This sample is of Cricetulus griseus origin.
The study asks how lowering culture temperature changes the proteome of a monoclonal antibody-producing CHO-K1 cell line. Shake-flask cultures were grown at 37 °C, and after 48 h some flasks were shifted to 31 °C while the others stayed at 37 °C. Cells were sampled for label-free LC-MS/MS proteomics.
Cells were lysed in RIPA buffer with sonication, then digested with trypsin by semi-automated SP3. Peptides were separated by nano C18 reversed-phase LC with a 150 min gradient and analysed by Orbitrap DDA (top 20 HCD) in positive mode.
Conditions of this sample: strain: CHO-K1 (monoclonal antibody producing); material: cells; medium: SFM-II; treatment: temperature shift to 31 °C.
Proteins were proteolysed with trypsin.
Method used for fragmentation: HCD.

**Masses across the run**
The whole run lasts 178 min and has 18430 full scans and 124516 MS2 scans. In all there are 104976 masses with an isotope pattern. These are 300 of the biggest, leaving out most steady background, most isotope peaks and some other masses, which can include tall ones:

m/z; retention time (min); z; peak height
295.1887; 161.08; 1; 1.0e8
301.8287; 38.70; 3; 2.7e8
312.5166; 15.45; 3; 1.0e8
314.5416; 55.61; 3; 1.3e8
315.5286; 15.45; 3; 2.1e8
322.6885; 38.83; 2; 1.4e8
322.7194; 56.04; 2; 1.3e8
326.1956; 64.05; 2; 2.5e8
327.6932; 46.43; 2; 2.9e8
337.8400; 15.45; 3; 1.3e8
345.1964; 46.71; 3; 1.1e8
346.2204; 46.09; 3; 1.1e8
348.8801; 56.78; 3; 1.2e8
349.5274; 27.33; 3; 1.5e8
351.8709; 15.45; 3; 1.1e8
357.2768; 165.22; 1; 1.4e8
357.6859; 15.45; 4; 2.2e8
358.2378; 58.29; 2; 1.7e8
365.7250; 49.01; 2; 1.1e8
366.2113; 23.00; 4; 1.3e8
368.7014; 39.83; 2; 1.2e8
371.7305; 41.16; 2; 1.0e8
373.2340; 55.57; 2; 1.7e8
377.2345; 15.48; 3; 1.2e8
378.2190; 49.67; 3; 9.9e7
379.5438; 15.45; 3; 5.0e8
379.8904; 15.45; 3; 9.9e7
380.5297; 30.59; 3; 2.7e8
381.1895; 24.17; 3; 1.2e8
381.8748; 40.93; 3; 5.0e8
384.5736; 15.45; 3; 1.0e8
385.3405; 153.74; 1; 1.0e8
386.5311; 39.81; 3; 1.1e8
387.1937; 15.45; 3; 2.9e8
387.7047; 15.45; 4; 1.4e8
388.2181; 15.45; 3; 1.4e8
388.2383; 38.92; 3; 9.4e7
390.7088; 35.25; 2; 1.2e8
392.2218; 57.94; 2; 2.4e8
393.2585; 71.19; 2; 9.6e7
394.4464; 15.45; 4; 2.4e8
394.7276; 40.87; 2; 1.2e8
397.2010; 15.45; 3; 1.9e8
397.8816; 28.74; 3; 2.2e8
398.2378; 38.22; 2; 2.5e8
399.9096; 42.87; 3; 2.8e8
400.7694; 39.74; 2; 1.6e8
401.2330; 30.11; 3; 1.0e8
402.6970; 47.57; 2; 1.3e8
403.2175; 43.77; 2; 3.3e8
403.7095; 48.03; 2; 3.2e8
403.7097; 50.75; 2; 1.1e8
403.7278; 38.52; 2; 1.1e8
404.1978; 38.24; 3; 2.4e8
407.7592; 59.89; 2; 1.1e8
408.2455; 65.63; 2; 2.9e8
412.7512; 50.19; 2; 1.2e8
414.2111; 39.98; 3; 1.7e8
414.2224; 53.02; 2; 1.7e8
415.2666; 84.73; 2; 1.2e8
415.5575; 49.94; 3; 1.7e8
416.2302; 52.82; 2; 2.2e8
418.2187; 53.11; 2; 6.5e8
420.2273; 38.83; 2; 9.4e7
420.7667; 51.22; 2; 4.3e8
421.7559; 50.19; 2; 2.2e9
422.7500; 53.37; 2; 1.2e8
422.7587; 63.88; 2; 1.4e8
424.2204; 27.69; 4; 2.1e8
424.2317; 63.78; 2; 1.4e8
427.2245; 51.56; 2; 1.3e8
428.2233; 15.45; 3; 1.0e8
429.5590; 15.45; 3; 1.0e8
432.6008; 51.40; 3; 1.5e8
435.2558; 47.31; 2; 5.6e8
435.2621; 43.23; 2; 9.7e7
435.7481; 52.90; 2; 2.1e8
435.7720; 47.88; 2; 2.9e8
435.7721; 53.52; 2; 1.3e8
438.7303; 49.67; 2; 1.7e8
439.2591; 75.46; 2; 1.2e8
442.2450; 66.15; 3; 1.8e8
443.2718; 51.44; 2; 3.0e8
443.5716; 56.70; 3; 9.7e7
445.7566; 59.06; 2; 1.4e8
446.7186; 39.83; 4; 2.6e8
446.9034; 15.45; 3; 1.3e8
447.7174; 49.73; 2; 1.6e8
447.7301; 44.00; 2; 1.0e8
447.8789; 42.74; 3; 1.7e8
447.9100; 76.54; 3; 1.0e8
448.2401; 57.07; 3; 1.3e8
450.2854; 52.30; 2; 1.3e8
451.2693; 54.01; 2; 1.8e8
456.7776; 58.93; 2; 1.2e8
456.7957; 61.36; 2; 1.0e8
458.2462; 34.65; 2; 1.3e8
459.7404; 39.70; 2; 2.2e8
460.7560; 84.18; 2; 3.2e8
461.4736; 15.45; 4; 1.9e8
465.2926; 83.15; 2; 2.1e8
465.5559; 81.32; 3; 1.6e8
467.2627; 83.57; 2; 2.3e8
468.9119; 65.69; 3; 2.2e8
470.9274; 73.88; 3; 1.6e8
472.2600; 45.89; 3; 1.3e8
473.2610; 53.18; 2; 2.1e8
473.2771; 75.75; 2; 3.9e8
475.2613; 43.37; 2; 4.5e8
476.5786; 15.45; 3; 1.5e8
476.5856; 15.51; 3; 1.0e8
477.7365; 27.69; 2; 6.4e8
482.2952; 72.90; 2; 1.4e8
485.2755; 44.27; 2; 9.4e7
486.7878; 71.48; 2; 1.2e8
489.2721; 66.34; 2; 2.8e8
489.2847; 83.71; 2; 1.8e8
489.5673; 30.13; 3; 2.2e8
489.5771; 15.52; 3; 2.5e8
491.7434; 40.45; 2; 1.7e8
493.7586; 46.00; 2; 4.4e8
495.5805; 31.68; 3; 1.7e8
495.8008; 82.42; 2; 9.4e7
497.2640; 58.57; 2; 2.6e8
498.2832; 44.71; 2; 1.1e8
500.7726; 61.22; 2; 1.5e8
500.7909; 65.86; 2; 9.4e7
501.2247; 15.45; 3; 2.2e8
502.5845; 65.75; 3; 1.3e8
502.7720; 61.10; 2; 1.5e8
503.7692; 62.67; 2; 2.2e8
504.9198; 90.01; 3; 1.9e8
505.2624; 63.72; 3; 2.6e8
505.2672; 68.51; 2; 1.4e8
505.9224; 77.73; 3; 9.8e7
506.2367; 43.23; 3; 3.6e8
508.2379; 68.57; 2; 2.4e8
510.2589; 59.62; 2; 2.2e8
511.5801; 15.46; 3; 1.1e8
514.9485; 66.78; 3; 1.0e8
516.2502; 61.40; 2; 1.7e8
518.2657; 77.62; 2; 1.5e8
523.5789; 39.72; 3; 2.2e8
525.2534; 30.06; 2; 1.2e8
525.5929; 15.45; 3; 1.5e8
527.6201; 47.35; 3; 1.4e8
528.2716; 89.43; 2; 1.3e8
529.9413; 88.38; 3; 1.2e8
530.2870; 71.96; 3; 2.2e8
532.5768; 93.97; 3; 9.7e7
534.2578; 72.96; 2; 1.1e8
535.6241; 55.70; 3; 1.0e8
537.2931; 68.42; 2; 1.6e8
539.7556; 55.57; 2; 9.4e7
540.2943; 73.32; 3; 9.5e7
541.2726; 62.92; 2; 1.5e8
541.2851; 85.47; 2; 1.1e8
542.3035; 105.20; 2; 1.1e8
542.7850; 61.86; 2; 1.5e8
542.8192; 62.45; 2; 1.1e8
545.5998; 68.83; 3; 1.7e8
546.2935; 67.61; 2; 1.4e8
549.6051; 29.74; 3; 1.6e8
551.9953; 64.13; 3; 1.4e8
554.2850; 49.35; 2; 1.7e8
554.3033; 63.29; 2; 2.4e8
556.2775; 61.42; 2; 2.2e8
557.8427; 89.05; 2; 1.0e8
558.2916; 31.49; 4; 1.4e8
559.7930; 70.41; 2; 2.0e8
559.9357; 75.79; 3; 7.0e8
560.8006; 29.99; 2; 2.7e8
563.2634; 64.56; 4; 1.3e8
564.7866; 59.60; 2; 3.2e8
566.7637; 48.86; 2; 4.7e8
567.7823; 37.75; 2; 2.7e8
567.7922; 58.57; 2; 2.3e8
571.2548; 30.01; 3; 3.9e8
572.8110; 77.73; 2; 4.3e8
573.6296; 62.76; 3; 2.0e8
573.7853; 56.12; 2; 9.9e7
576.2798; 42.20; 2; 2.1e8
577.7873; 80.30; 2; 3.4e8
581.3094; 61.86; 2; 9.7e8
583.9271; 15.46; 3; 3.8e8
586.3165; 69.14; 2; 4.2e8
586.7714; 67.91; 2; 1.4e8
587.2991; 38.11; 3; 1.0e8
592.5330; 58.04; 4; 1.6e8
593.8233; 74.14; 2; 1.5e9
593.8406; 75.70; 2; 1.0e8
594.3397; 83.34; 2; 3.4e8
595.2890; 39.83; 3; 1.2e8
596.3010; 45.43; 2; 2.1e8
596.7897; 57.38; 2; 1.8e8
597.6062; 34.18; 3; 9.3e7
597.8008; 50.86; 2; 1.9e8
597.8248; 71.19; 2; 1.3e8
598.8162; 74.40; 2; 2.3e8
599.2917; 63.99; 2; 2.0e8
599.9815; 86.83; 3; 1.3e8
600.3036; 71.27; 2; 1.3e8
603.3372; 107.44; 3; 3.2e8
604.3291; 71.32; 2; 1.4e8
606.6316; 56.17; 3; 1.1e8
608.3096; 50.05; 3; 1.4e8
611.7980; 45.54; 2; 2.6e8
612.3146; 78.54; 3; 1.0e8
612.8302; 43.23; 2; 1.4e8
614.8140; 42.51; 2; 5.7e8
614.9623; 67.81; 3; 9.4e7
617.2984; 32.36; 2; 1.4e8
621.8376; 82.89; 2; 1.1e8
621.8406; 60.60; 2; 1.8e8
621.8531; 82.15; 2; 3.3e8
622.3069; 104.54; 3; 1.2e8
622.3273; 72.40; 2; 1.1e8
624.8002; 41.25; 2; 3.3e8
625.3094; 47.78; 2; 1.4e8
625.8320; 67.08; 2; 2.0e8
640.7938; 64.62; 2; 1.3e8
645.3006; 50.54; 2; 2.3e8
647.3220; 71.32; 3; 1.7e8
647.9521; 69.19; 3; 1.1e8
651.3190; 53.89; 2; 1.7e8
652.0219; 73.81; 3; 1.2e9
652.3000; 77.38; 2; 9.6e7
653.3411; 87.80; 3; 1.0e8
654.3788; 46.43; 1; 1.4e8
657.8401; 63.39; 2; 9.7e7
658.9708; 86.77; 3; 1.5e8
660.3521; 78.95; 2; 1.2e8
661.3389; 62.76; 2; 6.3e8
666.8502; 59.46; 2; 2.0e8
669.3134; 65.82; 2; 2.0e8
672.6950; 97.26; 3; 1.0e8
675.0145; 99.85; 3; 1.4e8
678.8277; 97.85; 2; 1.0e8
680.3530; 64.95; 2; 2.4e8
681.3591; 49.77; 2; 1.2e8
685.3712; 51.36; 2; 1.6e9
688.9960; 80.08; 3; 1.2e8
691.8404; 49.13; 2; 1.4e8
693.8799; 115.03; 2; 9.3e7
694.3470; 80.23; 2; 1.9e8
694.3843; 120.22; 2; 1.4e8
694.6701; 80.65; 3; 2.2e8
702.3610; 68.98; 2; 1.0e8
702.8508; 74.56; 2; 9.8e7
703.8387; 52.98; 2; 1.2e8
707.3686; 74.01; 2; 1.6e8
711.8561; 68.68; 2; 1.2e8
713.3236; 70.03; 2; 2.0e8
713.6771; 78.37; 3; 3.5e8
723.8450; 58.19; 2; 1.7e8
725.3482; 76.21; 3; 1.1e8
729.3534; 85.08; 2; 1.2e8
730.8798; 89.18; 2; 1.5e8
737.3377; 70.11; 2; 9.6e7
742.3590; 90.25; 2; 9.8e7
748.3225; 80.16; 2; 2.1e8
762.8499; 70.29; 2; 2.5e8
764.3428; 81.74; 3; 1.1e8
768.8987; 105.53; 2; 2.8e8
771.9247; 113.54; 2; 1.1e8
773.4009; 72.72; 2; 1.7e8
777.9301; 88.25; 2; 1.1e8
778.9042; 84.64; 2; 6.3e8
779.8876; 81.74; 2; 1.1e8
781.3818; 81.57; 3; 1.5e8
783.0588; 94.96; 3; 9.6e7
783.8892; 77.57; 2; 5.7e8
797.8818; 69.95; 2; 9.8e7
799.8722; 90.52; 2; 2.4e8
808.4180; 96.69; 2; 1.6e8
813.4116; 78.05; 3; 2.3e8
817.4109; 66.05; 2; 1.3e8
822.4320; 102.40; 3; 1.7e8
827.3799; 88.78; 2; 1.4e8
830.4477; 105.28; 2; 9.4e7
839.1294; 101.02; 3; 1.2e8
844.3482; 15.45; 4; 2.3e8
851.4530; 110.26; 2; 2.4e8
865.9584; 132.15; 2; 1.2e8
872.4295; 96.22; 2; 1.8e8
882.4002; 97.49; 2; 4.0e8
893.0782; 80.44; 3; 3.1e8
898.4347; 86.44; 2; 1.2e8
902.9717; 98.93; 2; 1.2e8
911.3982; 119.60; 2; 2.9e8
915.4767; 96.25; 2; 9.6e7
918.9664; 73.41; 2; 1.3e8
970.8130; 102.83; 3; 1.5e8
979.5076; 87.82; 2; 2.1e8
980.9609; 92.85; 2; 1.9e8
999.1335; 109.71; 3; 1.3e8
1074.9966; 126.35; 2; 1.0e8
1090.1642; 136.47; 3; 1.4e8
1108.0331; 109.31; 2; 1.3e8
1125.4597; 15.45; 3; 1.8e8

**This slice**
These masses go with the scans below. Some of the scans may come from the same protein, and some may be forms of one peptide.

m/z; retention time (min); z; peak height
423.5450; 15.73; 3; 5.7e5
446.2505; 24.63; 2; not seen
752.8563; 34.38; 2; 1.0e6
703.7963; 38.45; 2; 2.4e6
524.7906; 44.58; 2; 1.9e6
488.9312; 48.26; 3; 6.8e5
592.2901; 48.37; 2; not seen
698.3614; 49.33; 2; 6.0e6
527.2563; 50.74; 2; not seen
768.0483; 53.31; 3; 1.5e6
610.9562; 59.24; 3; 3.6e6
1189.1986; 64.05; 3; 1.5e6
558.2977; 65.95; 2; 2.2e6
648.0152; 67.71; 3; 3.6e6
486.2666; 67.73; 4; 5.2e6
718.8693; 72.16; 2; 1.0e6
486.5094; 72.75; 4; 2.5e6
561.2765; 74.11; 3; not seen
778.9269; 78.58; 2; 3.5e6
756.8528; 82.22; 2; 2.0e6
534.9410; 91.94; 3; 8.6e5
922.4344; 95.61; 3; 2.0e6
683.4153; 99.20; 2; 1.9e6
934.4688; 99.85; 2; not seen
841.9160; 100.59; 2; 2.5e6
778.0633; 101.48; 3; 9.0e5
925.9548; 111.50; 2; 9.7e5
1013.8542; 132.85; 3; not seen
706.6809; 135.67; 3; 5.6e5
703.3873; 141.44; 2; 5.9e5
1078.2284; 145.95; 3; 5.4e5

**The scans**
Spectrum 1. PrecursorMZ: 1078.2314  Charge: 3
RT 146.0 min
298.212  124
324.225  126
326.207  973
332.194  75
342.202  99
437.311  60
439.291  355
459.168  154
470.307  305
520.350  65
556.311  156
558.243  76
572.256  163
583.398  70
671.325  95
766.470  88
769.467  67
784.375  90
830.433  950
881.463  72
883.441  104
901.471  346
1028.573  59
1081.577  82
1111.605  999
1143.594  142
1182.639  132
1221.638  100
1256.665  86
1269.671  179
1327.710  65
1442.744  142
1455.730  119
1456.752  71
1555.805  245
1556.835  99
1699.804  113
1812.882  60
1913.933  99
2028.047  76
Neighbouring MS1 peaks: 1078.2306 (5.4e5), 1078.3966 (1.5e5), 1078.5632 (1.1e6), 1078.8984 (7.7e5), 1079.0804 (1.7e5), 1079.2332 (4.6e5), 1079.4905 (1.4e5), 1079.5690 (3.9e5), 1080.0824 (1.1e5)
Peak labels: y3 (332.194) | y8 (830.433) | y9 (901.471) | y11 (1111.605) | y11++ (556.311) | y12 (1182.639) | y13 (1269.671) | y15 (1455.730) | y17 (1699.804) | y18 (1812.882) | y19 (1913.933) | b3 (326.207) | b4 (439.291) | b7 (784.375) | b8 (883.441) | a3 (298.212) | int(PLI) (324.225) | int(ILD) (342.202) | int(PLIL) (437.311) | int(LDDD) (459.168)
Interpretation: [Acetyl]-AVILDDDVPLILTLDEGESAPLAPSNSLGQK
Posterior probability: 90%
From: Two pore calcium channel protein 1 (Tpcn1, A0A8C2MHC3)
Likely interfering peptide: TLWTVLDAIDQMWLPVVR (2+, m/z 1078.57): y4 (470.307) | y6 (769.467) | y8 (1028.573) | y9 (1143.594) | y11 (1327.710) | y12 (1442.744)

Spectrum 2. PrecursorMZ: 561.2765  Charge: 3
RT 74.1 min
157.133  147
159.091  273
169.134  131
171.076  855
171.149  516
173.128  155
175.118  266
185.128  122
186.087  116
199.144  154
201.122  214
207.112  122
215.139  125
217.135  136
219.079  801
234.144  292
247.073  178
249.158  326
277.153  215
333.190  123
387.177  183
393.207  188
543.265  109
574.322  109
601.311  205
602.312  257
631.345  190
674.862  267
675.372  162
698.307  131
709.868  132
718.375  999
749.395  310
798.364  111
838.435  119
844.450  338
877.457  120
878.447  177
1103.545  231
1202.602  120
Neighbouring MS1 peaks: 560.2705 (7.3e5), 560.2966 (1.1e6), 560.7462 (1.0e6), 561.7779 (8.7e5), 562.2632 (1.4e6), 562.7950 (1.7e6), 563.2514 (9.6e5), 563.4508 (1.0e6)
Peak labels: y2 (234.144) | y10++ (574.322) | y11++ (631.345) | y12++ (674.862) | y13++ (718.375) | b2 (247.073) | y13-NH3++ (709.868) | a2 (219.079)
Interpretation: DMSSNFLSRPVDVSK
Posterior probability: 90%
From: Phosphoserine aminotransferase (Psat1, A0A8C2QFJ2)

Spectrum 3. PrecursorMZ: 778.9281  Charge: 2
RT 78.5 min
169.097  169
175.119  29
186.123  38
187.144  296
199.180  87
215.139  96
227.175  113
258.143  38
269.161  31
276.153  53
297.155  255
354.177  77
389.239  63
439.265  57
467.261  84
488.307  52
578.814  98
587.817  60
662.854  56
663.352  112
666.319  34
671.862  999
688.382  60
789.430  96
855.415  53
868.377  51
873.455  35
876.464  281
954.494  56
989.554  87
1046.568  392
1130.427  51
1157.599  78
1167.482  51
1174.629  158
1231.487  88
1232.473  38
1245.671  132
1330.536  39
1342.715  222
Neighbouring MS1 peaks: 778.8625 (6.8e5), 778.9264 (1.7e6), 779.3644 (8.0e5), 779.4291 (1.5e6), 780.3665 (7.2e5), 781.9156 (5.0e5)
Peak labels: y2 (276.153) | y3 (389.239) | y4 (488.307) | y6 (688.382) | y7 (789.430) | y8 (876.464) | y9 (989.554) | y10 (1046.568) | y11 (1174.629) | y11++ (587.817) | y12 (1245.671) | y13 (1342.715) | y13++ (671.862) | b2 (215.139) | y2-H2O (258.143) | y11-NH3 (1157.599) | y11-H2O++ (578.814) | y13-H2O++ (662.854) | y13-NH3++ (663.352) | a2 (187.144) | int(PA) (169.097) | int(PAQ) (297.155) | int(PAQG) (354.177) | int(PAQGL) (467.261)
Interpretation: TLPAQGLSTAEVLEK
Posterior probability: 99%
From: Sphingosine-1-phosphate lyase 1 (Sgpl1, A0A9J7F126)

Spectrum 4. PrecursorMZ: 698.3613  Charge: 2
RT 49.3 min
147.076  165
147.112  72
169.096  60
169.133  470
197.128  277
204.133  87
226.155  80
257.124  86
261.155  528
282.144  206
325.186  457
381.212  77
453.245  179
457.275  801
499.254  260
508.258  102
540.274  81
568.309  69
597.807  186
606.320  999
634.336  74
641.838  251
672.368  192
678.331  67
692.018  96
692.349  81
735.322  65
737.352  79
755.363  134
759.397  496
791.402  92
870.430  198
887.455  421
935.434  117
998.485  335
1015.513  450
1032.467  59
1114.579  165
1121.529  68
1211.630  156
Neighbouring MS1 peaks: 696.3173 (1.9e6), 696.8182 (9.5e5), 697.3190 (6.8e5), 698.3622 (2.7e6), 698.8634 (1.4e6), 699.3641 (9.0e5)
Peak labels: y1 (147.112) | y2 (204.133) | y3 (261.155) | y5 (457.275) | y7 (672.368) | y8 (759.397) | y9 (887.455) | y10 (1015.513) | y10++ (508.258) | y11 (1114.579) | y12 (1211.630) | y12++ (606.320) | y13++ (641.838) | b3 (282.144) | b4 (381.212) | y6-NH3 (568.309) | y9-NH3 (870.430) | y10-NH3 (998.485) | y10-H2O++ (499.254) | y12-NH3++ (597.807) | int(AP) (169.096) | int(PV-CO) (169.133) | int(PV) (197.128) | int(QQ) (257.124) | int(PVQ) (325.186) | int(PVQQ) (453.245) | int(PVQQS) (540.274)
Interpretation: [Acetyl]-AAPVQQSSQPVGGK
Posterior probability: 99%
From: THUMP domain-containing protein 1 (H671_3g9171, A0A061IDD6)

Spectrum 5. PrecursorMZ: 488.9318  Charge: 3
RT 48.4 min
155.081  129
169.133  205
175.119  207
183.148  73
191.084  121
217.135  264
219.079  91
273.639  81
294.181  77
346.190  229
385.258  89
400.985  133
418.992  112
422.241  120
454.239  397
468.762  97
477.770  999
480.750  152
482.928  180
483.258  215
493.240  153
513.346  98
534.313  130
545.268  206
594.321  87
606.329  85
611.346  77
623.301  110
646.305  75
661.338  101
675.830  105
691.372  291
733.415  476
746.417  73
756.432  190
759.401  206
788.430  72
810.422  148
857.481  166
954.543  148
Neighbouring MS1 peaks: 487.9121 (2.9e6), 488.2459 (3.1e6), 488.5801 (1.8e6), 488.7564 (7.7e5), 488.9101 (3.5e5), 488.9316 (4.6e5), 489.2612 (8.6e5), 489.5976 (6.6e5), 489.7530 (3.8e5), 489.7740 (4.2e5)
Peak labels: no ion series assigned
Interpretation: unassigned

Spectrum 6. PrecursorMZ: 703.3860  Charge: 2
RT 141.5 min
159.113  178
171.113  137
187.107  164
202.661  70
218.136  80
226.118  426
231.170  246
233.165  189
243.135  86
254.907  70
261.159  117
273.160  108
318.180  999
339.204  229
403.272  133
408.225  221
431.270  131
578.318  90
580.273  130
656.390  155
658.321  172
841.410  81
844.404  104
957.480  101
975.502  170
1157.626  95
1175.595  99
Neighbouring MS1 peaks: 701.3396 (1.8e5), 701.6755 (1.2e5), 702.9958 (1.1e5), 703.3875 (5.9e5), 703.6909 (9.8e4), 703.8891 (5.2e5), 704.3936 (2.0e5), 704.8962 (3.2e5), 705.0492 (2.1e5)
Peak labels: y2 (231.170) | y6 (656.390) | b2 (171.113) | b3 (318.180) | b4 (431.270) | b9 (975.502) | b11 (1175.595) | b9-H2O (957.480) | a4 (403.272) | int(SV-CO) (159.113) | int(SV) (187.107) | int(PQ) (226.118) | int(IF-CO) (233.165) | int(IF) (261.159) | int(PQL) (339.204) | int(FIF) (408.225)
Interpretation: GIFIFGDPQLSVI
Posterior probability: 99%
From: Sphingosine-1-phosphate lyase 1 (Sgpl1, A0A9J7F126)

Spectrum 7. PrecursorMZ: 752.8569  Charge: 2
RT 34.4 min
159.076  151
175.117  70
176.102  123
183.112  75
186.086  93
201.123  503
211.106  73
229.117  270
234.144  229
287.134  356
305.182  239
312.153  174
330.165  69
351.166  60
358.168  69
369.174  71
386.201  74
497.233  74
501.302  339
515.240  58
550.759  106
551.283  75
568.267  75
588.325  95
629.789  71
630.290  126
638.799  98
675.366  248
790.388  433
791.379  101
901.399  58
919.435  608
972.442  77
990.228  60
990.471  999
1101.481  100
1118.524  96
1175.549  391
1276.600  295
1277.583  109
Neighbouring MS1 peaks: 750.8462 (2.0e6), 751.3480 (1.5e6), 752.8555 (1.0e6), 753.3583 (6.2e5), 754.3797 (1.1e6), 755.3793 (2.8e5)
Peak labels: y2 (234.144) | y3 (305.182) | y5 (501.302) | y6 (588.325) | y7 (675.366) | y8 (790.388) | y9 (919.435) | y10 (990.471) | y11 (1118.524) | y12 (1175.549) | y13 (1276.600) | y13++ (638.799) | b2 (229.117) | b3 (330.165) | b5 (515.240) | b11 (1101.481) | y11-H2O++ (550.759) | y13-H2O++ (629.789) | y13-NH3++ (630.290) | b2-H2O (211.106) | b3-H2O (312.153) | b4-H2O (369.174) | b5-H2O (497.233) | b6-H2O (568.267) | a2 (201.123) | int(TG) (159.076) | int(GQ) (186.086) | int(TGQ) (287.134) | int(VTGQ) (386.201)
Interpretation: EVTGQAEDSSPVASK
Posterior probability: 99%
From: non-specific serine/threonine protein kinase (Stk10, A0A9J7GAF4)

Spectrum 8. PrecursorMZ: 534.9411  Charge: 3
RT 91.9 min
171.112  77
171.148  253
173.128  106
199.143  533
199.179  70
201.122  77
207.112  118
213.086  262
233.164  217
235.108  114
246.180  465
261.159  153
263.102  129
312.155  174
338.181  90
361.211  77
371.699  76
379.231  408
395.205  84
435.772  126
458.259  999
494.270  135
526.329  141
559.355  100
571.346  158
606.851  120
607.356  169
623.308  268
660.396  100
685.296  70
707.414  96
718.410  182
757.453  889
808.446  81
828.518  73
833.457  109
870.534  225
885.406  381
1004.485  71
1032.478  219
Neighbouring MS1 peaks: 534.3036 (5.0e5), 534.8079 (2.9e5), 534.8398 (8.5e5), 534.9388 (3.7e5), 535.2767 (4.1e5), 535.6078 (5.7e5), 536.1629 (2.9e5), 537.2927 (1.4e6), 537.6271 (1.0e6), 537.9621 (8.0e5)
Peak labels: y2 (246.180) | y3 (361.211) | y4 (458.259) | y5 (571.346) | y6 (718.410) | b2 (201.122) | b3 (338.181) | b4 (395.205) | b5 (494.270) | b6 (623.308) | b8 (885.406) | b9 (1032.478) | a2 (173.128) | a9 (1004.485) | int(PD) (213.086) | int(FI-CO) (233.164) | int(FD-CO) (235.108) | int(FI) (261.159) | int(FD) (263.102) | int(PDV) (312.155)
Interpretation: TVHGVEFDFIPDVK
Posterior probability: 99%
From: Phosphoserine aminotransferase (Psat1, A0A8C2QFJ2)

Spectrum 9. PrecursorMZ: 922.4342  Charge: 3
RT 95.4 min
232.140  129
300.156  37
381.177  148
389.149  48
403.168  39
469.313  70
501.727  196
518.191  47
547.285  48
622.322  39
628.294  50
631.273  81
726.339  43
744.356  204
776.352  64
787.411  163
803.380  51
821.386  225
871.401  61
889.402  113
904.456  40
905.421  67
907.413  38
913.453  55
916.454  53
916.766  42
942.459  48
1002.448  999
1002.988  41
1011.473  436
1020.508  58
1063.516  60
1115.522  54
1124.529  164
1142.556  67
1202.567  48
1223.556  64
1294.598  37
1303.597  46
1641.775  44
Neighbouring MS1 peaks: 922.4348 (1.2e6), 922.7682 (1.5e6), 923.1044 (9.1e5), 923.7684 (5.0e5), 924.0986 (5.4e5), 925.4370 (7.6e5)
Peak labels: y2 (232.140) | y5 (547.285) | y7 (776.352) | y9 (1002.448) | y9++ (501.727) | y10 (1115.522) | y11 (1202.567) | y12 (1303.597) | y16 (1641.775) | y16++ (821.386) | y20++ (1011.473) | b6 (744.356) | b10 (1124.529) | y18-H2O++ (905.421) | b6-H2O (726.339) | precursor-NH3+++ (916.766) | int(EPPG) (381.177) | int(LDC[Carbamidomethyl]) (389.149) | int(DC[Carbamidomethyl]LE) (518.191)
Interpretation: LLDC[Carbamidomethyl]LEPPGEPGPSTSIPENDTVDGR
Posterior probability: 90%
From: Protein TFG isoform X5 (Tfg, A0A3L7HQN6)

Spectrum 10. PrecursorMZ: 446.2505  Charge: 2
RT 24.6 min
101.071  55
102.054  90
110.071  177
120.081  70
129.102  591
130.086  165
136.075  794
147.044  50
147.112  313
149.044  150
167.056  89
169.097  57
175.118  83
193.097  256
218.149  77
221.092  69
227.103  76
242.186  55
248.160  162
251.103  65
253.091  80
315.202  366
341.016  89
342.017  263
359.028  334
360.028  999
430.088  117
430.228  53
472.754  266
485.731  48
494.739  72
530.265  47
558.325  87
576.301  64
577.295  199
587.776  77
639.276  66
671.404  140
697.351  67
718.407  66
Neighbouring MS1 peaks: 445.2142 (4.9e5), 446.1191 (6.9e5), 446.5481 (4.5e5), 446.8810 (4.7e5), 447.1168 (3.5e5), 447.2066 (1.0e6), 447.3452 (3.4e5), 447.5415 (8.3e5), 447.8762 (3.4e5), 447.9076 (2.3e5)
Peak labels: y1 (147.112) | y2 (218.149) | y3 (315.202) | y4 (430.228) | y5 (558.325) | y6 (671.404) | b2 (221.092) | b5 (577.295) | y1-H2O (129.102) | y1-NH3 (130.086) | a2 (193.097) | immonium Y (136.075)
Interpretation: GYLKDPAK
Posterior probability: 99%
From: Long-chain-fatty-acid--CoA ligase (I79_020004, G3I8X2)

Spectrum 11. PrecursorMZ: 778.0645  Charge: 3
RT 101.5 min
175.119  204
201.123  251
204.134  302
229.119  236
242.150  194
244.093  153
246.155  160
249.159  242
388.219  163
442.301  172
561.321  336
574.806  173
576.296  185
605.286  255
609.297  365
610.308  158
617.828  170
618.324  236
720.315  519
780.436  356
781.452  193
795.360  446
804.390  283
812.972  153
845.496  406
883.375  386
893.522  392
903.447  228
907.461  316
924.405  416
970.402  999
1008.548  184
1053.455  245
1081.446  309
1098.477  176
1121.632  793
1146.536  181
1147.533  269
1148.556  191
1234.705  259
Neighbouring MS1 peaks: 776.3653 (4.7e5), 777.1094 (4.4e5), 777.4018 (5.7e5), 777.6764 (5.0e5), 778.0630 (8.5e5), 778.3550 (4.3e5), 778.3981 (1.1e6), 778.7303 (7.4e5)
Peak labels: y2 (204.134) | y6 (605.286) | y7 (720.315) | y8 (883.375) | y9 (970.402) | y10 (1098.477) | b7 (780.436) | b8 (893.522) | b10 (1121.632) | b10++ (561.321) | b11 (1234.705) | y10-NH3 (1081.446) | a2 (249.159) | int(LD-CO) (201.123) | int(LD) (229.119) | int(LQ) (242.150)
Interpretation: IYPHGLVLLDLQSYDSDAQGK
Posterior probability: 90%
From: Spermine synthase (Sms, A0A9J7GMA9)

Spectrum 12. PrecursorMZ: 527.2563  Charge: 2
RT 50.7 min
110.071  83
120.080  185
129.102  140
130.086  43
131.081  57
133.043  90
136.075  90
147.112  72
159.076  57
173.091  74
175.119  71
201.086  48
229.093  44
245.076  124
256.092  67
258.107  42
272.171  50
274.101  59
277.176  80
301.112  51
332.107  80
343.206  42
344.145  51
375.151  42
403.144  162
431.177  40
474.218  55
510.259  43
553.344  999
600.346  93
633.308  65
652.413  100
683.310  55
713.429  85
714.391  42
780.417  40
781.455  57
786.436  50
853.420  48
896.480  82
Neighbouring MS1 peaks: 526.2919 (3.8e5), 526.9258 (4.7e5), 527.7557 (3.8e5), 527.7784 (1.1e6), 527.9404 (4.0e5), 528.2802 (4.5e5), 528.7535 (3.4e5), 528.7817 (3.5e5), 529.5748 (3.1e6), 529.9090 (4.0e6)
Peak labels: y1 (147.112) | y6 (683.310) | y8 (853.420) | b2 (201.086) | b3 (258.107) | y1-H2O (129.102) | y1-NH3 (130.086) | a2 (173.091) | immonium F (120.080) | immonium C(cam) (133.043)
Interpretation: AEGLATGFC[Carbamidomethyl]K
Posterior probability: 90%
From: Elongator complex protein 6 (I79_011290, G3HKR1)

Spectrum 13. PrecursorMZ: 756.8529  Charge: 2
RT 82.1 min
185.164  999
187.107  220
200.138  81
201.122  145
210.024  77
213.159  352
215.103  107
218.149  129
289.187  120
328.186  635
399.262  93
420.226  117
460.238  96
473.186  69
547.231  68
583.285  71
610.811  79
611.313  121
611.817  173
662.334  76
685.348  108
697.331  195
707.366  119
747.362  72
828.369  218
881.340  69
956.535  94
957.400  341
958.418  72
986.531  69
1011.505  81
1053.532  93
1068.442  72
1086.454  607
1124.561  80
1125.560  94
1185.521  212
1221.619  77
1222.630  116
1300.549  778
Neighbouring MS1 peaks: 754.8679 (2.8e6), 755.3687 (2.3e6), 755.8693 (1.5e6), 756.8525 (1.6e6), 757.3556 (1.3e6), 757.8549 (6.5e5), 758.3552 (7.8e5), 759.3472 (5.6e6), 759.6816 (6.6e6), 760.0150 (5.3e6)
Peak labels: y2 (218.149) | y3 (289.187) | y4 (420.226) | y5 (583.285) | y6 (697.331) | y7 (828.369) | y9 (1086.454) | y10 (1185.521) | y11 (1300.549) | b2 (213.159) | b3 (328.186) | y2-H2O (200.138) | y2-NH3 (201.122) | y9-H2O (1068.442) | a2 (185.164) | int(VD-CO) (187.107) | int(VD) (215.103) | int(DVEE) (473.186)
Interpretation: LVDVEEMNYMAAK
Posterior probability: 99%
From: Long-chain-fatty-acid--CoA ligase (I79_020004, G3I8X2)

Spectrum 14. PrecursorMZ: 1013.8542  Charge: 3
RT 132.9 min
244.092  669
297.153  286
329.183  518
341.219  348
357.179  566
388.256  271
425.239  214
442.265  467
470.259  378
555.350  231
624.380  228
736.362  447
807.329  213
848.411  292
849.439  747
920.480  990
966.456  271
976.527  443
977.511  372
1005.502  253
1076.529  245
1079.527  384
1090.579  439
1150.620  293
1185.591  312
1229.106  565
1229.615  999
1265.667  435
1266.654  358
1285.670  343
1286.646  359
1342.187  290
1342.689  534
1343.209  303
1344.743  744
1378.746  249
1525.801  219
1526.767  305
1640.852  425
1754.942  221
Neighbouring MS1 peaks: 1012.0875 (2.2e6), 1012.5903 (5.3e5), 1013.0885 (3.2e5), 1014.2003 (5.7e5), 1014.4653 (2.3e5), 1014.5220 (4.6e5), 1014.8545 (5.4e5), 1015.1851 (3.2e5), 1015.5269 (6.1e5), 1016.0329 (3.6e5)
Peak labels: y3 (388.256) | y5 (624.380) | y10 (1150.620) | y11 (1265.667) | y12 (1378.746) | y13 (1525.801) | y14 (1640.852) | y21++ (1185.591) | y22++ (1229.106) | y23++ (1285.670) | y24++ (1342.187) | b3 (244.092) | b4 (357.179) | b5 (470.259) | b13 (1286.646) | a4 (329.183) | a5 (442.265) | int(VIQ) (341.219) | y22++ M+1 (1229.615) | y24++ M+1 (1342.689)
Interpretation: GEGILISSEASELLDFIDNQGQVHVIQK
Posterior probability: 90%
From: Tubulin--tyrosine ligase (Ttl, A0A8C2MG58)

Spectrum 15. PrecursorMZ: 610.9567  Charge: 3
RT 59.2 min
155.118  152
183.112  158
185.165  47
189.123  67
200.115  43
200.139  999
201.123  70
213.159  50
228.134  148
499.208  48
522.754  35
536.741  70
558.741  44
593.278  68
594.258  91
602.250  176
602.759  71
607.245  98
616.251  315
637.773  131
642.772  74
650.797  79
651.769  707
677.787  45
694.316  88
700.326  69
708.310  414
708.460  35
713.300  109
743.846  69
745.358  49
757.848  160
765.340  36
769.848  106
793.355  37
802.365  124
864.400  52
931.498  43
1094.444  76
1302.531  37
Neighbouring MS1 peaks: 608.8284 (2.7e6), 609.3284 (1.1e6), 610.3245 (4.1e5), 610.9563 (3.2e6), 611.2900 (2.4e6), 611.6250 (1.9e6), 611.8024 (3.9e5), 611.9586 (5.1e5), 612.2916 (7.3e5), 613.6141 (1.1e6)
Peak labels: y9++ (558.741) | y10++ (616.251) | y11 (1302.531) | y11++ (651.769) | b14++ (793.355) | y10-H2O++ (607.245) | y11-H2O++ (642.772)
Interpretation: ARTTVADEDREPEN[Deamidated]AR
Posterior probability: 30%
From: WD repeat-containing protein 18 (I79_009208, G3HF54), if the peptide is right

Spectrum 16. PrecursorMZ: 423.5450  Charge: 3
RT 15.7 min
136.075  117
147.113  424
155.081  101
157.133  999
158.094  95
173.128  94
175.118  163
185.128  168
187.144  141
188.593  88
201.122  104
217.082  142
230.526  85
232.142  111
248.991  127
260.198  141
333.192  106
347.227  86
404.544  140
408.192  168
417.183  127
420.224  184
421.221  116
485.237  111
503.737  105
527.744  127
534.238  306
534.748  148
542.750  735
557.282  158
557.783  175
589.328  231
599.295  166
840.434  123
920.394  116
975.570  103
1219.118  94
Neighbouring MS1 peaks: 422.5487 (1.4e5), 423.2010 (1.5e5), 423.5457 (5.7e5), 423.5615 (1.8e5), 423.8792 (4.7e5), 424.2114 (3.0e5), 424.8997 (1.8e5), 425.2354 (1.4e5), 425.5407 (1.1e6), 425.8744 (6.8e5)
Peak labels: y1 (147.113) | y2 (260.198) | y3 (347.227) | y5 (589.328) | y7 (840.434) | y8++ (485.237) | y9++ (542.750) | y10++ (599.295) | b2 (185.128) | y9-NH3++ (534.238) | a2 (157.133) | int(SL-CO) (173.128) | int(SL) (201.122)
Interpretation: ALDENHNQSLK
Posterior probability: 99%
From: non-specific serine/threonine protein kinase (Stk10, A0A9J7GAF4)

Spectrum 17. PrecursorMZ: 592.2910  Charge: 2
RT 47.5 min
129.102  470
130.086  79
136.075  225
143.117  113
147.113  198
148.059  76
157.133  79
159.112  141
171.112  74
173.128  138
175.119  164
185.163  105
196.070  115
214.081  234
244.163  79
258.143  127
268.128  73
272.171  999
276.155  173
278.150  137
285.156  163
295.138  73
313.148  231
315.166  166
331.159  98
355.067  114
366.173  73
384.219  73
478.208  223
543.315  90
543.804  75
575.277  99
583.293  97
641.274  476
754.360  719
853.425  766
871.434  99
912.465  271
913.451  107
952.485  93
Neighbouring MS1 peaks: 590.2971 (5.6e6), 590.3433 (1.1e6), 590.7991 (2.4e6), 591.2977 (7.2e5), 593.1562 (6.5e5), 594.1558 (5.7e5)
Peak labels: y1 (147.113) | y2 (276.155) | y4 (478.208) | y5 (641.274) | y6 (754.360) | y7 (853.425) | y8 (952.485) | b4 (331.159) | b6 (543.315) | y1-H2O (129.102) | y1-NH3 (130.086) | y2-H2O (258.143) | b3-H2O (214.081) | b4-H2O (313.148) | precursor-H2O++ (583.293) | immonium Y (136.075)
Interpretation: GSSVVLYSDEK
Posterior probability: 99%
From: Sphingosine-1-phosphate lyase 1 (Sgpl1, A0A9J7F126)

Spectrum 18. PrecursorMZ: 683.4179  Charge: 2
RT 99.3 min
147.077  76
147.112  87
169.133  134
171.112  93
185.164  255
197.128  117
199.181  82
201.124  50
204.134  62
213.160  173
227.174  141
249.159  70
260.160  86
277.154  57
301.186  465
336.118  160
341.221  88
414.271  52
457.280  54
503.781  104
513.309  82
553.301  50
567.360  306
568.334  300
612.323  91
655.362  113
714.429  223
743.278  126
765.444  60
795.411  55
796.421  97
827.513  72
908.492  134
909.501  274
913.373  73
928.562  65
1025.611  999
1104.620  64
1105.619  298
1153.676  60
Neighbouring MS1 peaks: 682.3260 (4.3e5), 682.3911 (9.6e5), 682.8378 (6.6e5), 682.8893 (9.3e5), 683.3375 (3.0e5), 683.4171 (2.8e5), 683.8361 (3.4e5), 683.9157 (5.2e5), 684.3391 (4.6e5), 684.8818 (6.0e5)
Peak labels: y5 (567.360) | y6 (714.429) | y7 (827.513) | y8 (928.562) | y9 (1025.611) | y9++ (513.309) | y10 (1153.676) | b2 (213.160) | b3 (341.221) | y10-H2O++ (568.334) | a2 (185.164) | int(PV-CO) (169.133) | int(PV) (197.128) | int(IFPV) (457.280)
Interpretation: VLQPTIFPVVPR
Posterior probability: 90%
From: Long-chain-fatty-acid--CoA ligase (I79_020004, G3I8X2)

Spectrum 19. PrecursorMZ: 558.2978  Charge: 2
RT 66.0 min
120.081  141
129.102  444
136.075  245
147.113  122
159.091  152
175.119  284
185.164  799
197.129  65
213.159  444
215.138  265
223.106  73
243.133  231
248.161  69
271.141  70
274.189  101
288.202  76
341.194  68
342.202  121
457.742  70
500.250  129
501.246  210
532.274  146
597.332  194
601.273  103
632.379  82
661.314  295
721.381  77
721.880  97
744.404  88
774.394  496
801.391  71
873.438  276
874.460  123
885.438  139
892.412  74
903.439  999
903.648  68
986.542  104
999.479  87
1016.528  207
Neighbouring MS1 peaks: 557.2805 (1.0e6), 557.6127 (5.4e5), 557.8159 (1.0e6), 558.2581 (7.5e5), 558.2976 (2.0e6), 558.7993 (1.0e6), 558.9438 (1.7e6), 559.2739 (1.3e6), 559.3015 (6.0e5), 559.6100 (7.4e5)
Peak labels: y1 (175.119) | y2 (274.189) | y4 (532.274) | y5 (661.314) | y6 (774.394) | y7 (903.439) | y8 (1016.528) | b2 (213.159) | b3 (342.202) | y7-H2O (885.438) | y8-NH3++ (500.250) | a2 (185.164) | int(LE-CO) (215.138) | int(LE) (243.133)
Interpretation: VLELEEEVR
Posterior probability: 99%
From: WD repeat-containing protein 18 (I79_009208, G3HF54)

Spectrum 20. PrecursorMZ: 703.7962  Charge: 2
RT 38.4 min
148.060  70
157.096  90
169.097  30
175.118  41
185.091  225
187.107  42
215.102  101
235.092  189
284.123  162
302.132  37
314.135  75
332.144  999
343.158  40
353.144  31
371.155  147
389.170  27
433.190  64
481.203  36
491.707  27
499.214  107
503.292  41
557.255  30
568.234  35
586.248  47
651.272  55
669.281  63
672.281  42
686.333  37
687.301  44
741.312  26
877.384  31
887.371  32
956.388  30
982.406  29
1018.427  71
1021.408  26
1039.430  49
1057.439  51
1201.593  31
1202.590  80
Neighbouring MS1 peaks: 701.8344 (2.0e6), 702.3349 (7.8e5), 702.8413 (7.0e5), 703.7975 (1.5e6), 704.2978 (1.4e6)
Peak labels: y1 (148.060) | y2 (235.092) | y3 (332.144) | y4 (433.190) | y10 (1018.427) | b2 (215.102) | b3 (302.132) | b6 (557.255) | b7 (672.281) | b9 (887.371) | y3-H2O (314.135) | b3-H2O (284.123) | b4-H2O (371.155) | b10-H2O (956.388) | b11-H2O (1057.439) | a2 (187.107) | int(SP-CO) (157.096) | int(PA) (169.097) | int(SP) (185.091) | int(SSPA) (343.158) | int(PADSQ) (499.214) | int(PADSQS) (586.248)
Interpretation: VDSSPADSQSTPSE
Posterior probability: 99%
From: TIP41-like protein (Tiprl, A0A3L7HK70)

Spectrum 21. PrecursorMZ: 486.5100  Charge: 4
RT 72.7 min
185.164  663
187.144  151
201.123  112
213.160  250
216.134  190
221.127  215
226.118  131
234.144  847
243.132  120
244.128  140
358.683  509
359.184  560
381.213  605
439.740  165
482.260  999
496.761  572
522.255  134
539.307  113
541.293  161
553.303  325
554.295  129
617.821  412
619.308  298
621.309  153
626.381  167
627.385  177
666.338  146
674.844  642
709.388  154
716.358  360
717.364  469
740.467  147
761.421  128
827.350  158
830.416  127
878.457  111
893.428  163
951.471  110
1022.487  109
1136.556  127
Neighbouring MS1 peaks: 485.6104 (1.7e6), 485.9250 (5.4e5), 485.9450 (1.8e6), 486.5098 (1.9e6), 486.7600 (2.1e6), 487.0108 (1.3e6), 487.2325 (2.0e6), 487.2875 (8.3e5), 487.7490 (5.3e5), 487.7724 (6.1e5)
Peak labels: y2 (234.144) | y3 (381.213) | y4 (482.260) | y6 (709.388) | b2 (213.160) | b8++ (439.740) | b9++ (496.761) | b10++ (553.303) | b11++ (617.821) | b12++ (674.844) | y2-H2O (216.134) | b12-NH3++ (666.338) | a2 (185.164) | int(LE) (243.132) | int(DK) (244.128)
Interpretation: VIDKN[Deamidated]GIHNLENITFSK
Posterior probability: 90%
From: Proteasome subunit beta (Psmb2, G3H9V0)

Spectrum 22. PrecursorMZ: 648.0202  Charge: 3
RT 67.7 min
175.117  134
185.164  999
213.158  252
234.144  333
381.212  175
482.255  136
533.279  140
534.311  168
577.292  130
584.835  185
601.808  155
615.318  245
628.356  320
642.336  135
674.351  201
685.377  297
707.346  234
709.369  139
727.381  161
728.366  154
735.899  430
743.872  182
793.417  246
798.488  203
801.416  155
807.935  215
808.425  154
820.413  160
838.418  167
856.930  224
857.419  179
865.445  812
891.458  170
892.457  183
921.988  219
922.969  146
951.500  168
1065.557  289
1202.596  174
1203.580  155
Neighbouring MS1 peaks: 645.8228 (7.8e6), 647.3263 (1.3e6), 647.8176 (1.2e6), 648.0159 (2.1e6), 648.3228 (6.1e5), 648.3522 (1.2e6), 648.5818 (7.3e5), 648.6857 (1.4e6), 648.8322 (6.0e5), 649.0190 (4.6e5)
Compared with scan 21, this peptide measures about 0.97 Da lighter. The peaks in common include scan 21's b2, y2, y3 and y4. Moved by the same mass, divided by the ion's charge: scan 21's b12++ to 674.351.
Peak labels: y2 (234.144) | y3 (381.212) | y4 (482.255) | y7 (838.418) | y8 (951.500) | y9 (1065.557) | y9++ (533.279) | y10 (1202.596) | y10++ (601.808) | y13++ (743.872) | y14++ (807.935) | y15++ (865.445) | y16++ (921.988) | b2 (213.158) | b12++ (674.351) | y7-H2O (820.413) | y15-NH3++ (856.930) | a2 (185.164) | precursor-NH3+++ (642.336)
Interpretation: VIDKNGIHNLENITFSK
Posterior probability: 90%
From: Proteasome subunit beta (Psmb2, G3H9V0)

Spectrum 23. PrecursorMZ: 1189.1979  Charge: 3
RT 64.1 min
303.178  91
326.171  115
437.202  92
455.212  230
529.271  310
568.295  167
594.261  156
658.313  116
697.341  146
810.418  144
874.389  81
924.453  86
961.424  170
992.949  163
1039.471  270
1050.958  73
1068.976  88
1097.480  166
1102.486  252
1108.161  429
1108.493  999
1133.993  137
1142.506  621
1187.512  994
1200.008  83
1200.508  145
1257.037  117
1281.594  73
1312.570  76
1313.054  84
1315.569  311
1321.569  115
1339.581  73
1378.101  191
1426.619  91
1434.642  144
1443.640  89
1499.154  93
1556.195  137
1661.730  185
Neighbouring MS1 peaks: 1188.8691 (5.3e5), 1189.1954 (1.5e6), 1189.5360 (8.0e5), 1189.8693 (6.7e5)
Peak labels: y2 (303.178) | y4 (529.271) | y5 (658.313) | y7 (874.389) | y8 (961.424) | y10 (1187.512) | y10++ (594.261) | y12 (1315.569) | y13 (1443.640) | y18++ (992.949) | y21++ (1142.506) | y22++ (1200.008) | y23++ (1257.037) | y25++ (1378.101) | y26++ (1434.642) | y27++ (1499.154) | y30++ (1661.730) | y30+++ (1108.161) | b4 (455.212) | b5 (568.295) | b6 (697.341) | b7 (810.418) | b8 (924.453) | b11 (1281.594) | y13-NH3 (1426.619) | y21-NH3++ (1133.993) | y24-NH3++ (1312.570) | b4-H2O (437.202) | int(PDL) (326.171) | y30+++ M+1 (1108.493) | y22++ M+1 (1200.508)
Interpretation: LEPDLELNQNDPSDGKNNQQGAPESSEEPEQR isolated at M+1
Posterior probability: 99%
From: THUMP domain-containing protein 1 (H671_3g9171, A0A061IDD6)

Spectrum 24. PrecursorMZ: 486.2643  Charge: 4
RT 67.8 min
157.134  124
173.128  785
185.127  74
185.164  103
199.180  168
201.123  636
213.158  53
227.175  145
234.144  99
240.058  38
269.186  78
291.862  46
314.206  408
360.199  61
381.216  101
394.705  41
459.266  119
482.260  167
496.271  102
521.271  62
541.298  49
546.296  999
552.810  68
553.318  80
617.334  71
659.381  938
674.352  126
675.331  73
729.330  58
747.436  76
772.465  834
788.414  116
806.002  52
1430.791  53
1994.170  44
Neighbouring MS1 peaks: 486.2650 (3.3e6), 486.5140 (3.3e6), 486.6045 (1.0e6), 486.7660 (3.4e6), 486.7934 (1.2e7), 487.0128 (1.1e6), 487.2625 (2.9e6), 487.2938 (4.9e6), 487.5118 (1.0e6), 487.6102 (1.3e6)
Same neutral mass as scan 22, at another charge and at about the same time. The peaks in common include that scan's b2, b12++, y2, y3 and y4.
Peak labels: y2 (234.144) | y3 (381.216) | y4 (482.260) | b2 (213.158) | b9++ (496.271) | b10++ (552.810) | b11++ (617.334) | b12++ (674.352) | a2 (185.164)
Interpretation: VIDKNGIHNLENITFSK
Posterior probability: 90%
From: Proteasome subunit beta (Psmb2, G3H9V0)

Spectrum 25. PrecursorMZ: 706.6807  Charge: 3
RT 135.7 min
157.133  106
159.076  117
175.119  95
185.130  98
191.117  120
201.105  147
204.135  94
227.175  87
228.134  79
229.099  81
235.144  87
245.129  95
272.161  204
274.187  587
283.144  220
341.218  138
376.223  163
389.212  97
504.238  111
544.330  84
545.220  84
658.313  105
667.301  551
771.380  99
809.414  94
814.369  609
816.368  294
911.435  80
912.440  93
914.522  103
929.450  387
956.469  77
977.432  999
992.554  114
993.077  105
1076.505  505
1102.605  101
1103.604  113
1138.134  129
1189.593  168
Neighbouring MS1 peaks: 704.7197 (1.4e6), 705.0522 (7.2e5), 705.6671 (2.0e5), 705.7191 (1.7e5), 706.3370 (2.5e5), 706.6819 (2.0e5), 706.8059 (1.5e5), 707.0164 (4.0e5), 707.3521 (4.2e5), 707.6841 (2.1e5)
Peak labels: y1 (175.119) | y2 (274.187) | y3 (389.212) | y4 (504.238) | y5 (667.301) | y6 (814.369) | y7 (977.432) | y8 (1076.505) | y9 (1189.593) | b2 (159.076) | b3 (272.161) | b8 (816.368) | b9 (929.450) | b9-H2O (911.435) | b9-NH3 (912.440) | int(AL-CO) (157.133) | int(AL) (185.130) | int(LL) (227.175) | int(NL) (228.134) | int(NLL) (341.218) | int(LVY) (376.223)
Interpretation: SALLDSDNLLVYFYDDVR
Posterior probability: 99%
From: Long-chain-fatty-acid--CoA ligase (I79_020004, G3I8X2)

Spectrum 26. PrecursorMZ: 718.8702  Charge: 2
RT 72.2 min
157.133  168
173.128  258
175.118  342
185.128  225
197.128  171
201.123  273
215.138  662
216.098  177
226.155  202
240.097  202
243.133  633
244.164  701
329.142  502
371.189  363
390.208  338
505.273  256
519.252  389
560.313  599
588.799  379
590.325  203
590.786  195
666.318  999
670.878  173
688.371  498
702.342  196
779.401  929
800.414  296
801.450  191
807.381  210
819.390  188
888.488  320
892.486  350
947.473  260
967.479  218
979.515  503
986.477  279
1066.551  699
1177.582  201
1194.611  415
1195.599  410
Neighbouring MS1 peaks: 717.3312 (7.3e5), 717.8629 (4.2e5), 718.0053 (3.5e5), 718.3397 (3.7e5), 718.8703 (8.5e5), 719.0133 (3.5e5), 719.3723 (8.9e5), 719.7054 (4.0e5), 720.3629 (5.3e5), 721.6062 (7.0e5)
Peak labels: y1 (175.118) | y3 (390.208) | y4 (519.252) | y5 (666.318) | y6 (779.401) | y7 (892.486) | y8 (979.515) | y9 (1066.551) | y10 (1194.611) | b2 (243.133) | b3 (371.189) | y10-NH3 (1177.582) | y10-H2O++ (588.799) | a2 (215.138) | int(QS) (216.098)
Interpretation: IEQSSLLFEQSR
Posterior probability: 99%
From: tRNA-specific adenosine deaminase 1 (Adat1, A0A9J7K3V2)
Likely interfering peptide: VTQLDPKEEEVSLQGINTR (3+, m/z 719.38): b2 (201.123) | y5 (560.313) | y6 (688.371) | y7 (801.450) | y8 (888.488)

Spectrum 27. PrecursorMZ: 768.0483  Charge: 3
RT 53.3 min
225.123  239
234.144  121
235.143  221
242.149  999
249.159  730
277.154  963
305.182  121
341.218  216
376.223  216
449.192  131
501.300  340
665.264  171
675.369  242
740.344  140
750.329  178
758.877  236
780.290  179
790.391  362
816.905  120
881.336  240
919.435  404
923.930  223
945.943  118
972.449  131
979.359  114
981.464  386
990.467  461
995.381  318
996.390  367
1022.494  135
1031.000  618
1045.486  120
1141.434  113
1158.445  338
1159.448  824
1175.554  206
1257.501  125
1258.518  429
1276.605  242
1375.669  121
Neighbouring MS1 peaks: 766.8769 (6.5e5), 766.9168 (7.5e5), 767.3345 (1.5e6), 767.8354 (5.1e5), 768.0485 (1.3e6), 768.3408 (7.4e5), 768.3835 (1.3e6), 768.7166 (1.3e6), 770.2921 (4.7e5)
Compared with scan 7, the neutral mass is about 797.42 Da heavier. Recurring here: that scan's y3, y5, y7, y8, y9, y10, y12 and y13.
Peak labels: y2 (234.144) | y3 (305.182) | y5 (501.300) | y7 (675.369) | y8 (790.391) | y9 (919.435) | y10 (990.467) | y12 (1175.554) | y13 (1276.605) | y14 (1375.669) | y16++ (816.905) | y18++ (945.943) | y19++ (981.464) | y20++ (1031.000) | b2 (242.149) | b3 (341.218) | y10-H2O (972.449) | y20-NH3++ (1022.494) | b2-NH3 (225.123)
Interpretation: IQVAEEKEVTGQAEDSSPVASK
Posterior probability: 99%
From: non-specific serine/threonine protein kinase (Stk10, A0A9J7GAF4)
Likely interfering peptide: LYVYNTDTDNC[Carbamidomethyl]R (2+, m/z 767.33): b2 (277.154) | b3 (376.223) | y3 (449.192) | y5 (665.264) | y6 (780.290) | y7 (881.336) | y8 (995.381) | y9 (1158.445)

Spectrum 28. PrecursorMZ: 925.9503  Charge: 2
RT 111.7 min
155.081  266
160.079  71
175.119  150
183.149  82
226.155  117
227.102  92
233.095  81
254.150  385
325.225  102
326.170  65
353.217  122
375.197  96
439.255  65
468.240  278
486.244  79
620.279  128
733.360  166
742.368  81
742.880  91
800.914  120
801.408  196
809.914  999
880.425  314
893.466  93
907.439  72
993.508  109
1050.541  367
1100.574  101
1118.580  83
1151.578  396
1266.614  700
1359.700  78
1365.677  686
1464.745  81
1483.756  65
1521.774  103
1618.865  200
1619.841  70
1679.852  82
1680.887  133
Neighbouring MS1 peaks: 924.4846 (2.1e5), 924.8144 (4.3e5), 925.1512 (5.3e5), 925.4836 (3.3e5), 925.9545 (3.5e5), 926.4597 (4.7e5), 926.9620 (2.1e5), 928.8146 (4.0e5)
Peak labels: y1 (175.119) | y3 (375.197) | y5 (620.279) | y6 (733.360) | y7 (880.425) | y8 (993.508) | y9 (1050.541) | y10 (1151.578) | y11 (1266.614) | y12 (1365.677) | y13 (1464.745) | y14 (1521.774) | y15++ (809.914) | b2 (233.095) | b5 (486.244) | y15-H2O++ (800.914) | y15-NH3++ (801.408) | int(PG) (155.081) | int(PGV) (254.150) | int(PGVV) (353.217) | int(PGVVD) (468.240)
Interpretation: MTPGVVDTGLFINMAER
Posterior probability: 90%
From: Ribose-5-phosphate isomerase (Rpia, A0A8C2LY38)

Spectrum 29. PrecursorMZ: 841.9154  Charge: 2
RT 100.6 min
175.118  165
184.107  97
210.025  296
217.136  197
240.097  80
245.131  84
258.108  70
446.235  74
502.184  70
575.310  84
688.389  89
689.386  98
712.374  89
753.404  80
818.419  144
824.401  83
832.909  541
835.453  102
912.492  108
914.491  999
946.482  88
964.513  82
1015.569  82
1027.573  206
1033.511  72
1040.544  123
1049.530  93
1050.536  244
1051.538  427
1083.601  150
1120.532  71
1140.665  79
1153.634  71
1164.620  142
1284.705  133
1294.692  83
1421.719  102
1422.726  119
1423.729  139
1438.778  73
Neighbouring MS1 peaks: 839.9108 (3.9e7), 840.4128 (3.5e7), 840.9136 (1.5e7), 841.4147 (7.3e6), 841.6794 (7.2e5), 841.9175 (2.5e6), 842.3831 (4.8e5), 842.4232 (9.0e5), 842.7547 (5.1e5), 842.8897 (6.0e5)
Peak labels: y1 (175.118) | y5 (712.374) | y7 (912.492) | y8 (1040.544) | y9 (1153.634)
Interpretation: EASAGNLQSLYQFVR
Posterior probability: 90%
From: Elongator complex protein 6 (I79_011290, G3HKR1)
Likely interfering peptide: QLLHNFPPDQLTSSGAPFWSGPK (3+, m/z 842.09): b6 (753.404) | y7 (818.419) | y10 (1033.511) | y11 (1120.532)

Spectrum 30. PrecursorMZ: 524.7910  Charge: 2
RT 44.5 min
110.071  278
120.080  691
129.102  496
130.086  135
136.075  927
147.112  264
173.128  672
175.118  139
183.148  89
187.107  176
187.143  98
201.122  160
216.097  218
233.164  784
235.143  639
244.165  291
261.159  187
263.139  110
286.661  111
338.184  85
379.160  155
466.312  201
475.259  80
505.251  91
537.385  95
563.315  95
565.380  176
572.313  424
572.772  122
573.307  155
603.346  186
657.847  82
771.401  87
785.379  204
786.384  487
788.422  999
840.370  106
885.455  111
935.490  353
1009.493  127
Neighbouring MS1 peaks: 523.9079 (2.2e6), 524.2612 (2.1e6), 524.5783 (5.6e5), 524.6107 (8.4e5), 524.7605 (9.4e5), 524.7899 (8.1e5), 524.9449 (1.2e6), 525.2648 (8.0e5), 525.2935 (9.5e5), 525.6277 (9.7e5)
Peak labels: y1 (147.112) | y6 (603.346) | y8 (788.422) | y9 (935.490) | b2 (261.159) | y1-H2O (129.102) | y1-NH3 (130.086) | y8-NH3 (771.401) | a2 (233.164) | int(NT) (216.097) | immonium F (120.080)
Interpretation: IFGQANTAVK
Posterior probability: 90%
From: Long-chain-fatty-acid--CoA ligase (I79_020004, G3I8X2)

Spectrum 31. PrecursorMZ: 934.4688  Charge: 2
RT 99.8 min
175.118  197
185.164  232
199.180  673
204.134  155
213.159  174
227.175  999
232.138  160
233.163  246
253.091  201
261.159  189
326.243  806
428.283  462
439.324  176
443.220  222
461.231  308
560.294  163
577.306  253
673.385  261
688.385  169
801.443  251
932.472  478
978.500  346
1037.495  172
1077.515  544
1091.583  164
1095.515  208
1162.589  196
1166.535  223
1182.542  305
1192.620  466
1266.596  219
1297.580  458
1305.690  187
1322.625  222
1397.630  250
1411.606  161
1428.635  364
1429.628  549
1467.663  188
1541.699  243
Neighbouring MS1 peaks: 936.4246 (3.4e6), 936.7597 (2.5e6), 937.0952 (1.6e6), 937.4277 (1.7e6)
Peak labels: y2 (204.134) | y4 (461.231) | y5 (560.294) | y6 (673.385) | y9 (932.472) | y10 (1095.515) | y11 (1182.542) | y12 (1297.580) | y13 (1428.635) | y14 (1541.699) | b2 (227.175) | b3 (326.243) | b4 (439.324) | y4-H2O (443.220) | y10-H2O (1077.515) | y13-NH3 (1411.606) | a2 (199.180) | int(IV-CO) (185.164) | int(IV) (213.159) | y13 M+1 (1429.628)
Interpretation: IIVIMDSYGSDLVEQGK isolated at M+1
Posterior probability: 90%
From: Long-chain-fatty-acid--CoA ligase (I79_020004, G3I8X2)

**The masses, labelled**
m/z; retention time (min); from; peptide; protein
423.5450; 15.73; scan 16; ALDENHNQSLK; Stk10
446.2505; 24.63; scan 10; GYLKDPAK; Long-chain-fatty-acid--CoA ligase (G3I8X2)
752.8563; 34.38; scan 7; EVTGQAEDSSPVASK; Stk10
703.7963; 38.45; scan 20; VDSSPADSQSTPSE; Tiprl
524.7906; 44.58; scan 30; IFGQANTAVK; Long-chain-fatty-acid--CoA ligase (G3I8X2)
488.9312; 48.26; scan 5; no label; -
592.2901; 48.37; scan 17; GSSVVLYSDEK; Sgpl1
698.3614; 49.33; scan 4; [Acetyl]-AAPVQQSSQPVGGK; THUMP domain-containing protein 1 (A0A061IDD6)
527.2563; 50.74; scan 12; AEGLATGFC[Carbamidomethyl]K; Elongator complex protein 6 (G3HKR1)
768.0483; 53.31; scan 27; IQVAEEKEVTGQAEDSSPVASK; Stk10
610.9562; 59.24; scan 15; ARTTVADEDREPEN[Deamidated]AR (only a guess); WD repeat-containing protein 18 (G3HF54), if the peptide is right
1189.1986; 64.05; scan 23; LEPDLELNQNDPSDGKNNQQGAPESSEEPEQR isolated at M+1; THUMP domain-containing protein 1 (A0A061IDD6)
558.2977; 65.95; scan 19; VLELEEEVR; WD repeat-containing protein 18 (G3HF54)
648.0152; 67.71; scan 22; VIDKNGIHNLENITFSK; Psmb2
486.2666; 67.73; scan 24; VIDKNGIHNLENITFSK; Psmb2
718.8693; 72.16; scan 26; IEQSSLLFEQSR; Adat1
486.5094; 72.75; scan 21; VIDKN[Deamidated]GIHNLENITFSK; Psmb2
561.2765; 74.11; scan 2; DMSSNFLSRPVDVSK; Psat1
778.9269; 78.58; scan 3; TLPAQGLSTAEVLEK; Sgpl1
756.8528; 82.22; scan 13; LVDVEEMNYMAAK; Long-chain-fatty-acid--CoA ligase (G3I8X2)
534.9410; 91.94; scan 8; TVHGVEFDFIPDVK; Psat1
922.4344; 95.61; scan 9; LLDC[Carbamidomethyl]LEPPGEPGPSTSIPENDTVDGR; Tfg
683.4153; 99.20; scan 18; VLQPTIFPVVPR; Long-chain-fatty-acid--CoA ligase (G3I8X2)
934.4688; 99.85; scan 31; IIVIMDSYGSDLVEQGK isolated at M+1; Long-chain-fatty-acid--CoA ligase (G3I8X2)
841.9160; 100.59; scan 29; EASAGNLQSLYQFVR; Elongator complex protein 6 (G3HKR1)
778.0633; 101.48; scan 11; IYPHGLVLLDLQSYDSDAQGK; Sms
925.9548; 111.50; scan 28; MTPGVVDTGLFINMAER; Rpia
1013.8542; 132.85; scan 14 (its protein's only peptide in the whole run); GEGILISSEASELLDFIDNQGQVHVIQK; Ttl (rests on one peptide)
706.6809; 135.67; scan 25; SALLDSDNLLVYFYDDVR; Long-chain-fatty-acid--CoA ligase (G3I8X2)
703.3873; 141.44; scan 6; GIFIFGDPQLSVI; Sgpl1
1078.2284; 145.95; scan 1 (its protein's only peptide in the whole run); [Acetyl]-AVILDDDVPLILTLDEGESAPLAPSNSLGQK; Tpcn1 (rests on one peptide)

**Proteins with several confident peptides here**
- Scans 2 and 8: 2 peptides of Phosphoserine aminotransferase (Psat1, A0A8C2QFJ2). These scans cover residues 156-169 and 176-190 of its 370 residues.
- Scans 3, 6 and 17: 3 peptides of Sphingosine-1-phosphate lyase 1 (Sgpl1, A0A9J7F126). These scans cover residues 183-197, 428-438 and 507-519 of its 636 residues.
- Scans 4 and 23: 2 peptides of THUMP domain-containing protein 1 (H671_3g9171, A0A061IDD6). These scans cover residues 2-15 and 294-325 of its 430 residues.
- Scans 7, 16 and 27: 3 peptides of non-specific serine/threonine protein kinase (Stk10, A0A9J7GAF4). These scans cover residues 425-446 and 904-914 of its 970 residues.
- Scans 10, 13, 18, 25, 30 and 31: 6 peptides of Long-chain-fatty-acid--CoA ligase (I79_020004, G3I8X2). These scans cover residues 73-90, 223-239, 383-394, 403-412, 517-529 and 544-551 of its 724 residues.
- Scans 12 and 29: 2 peptides of Elongator complex protein 6 (I79_011290, G3HKR1). These scans cover residues 109-123 and 254-263 of its 300 residues.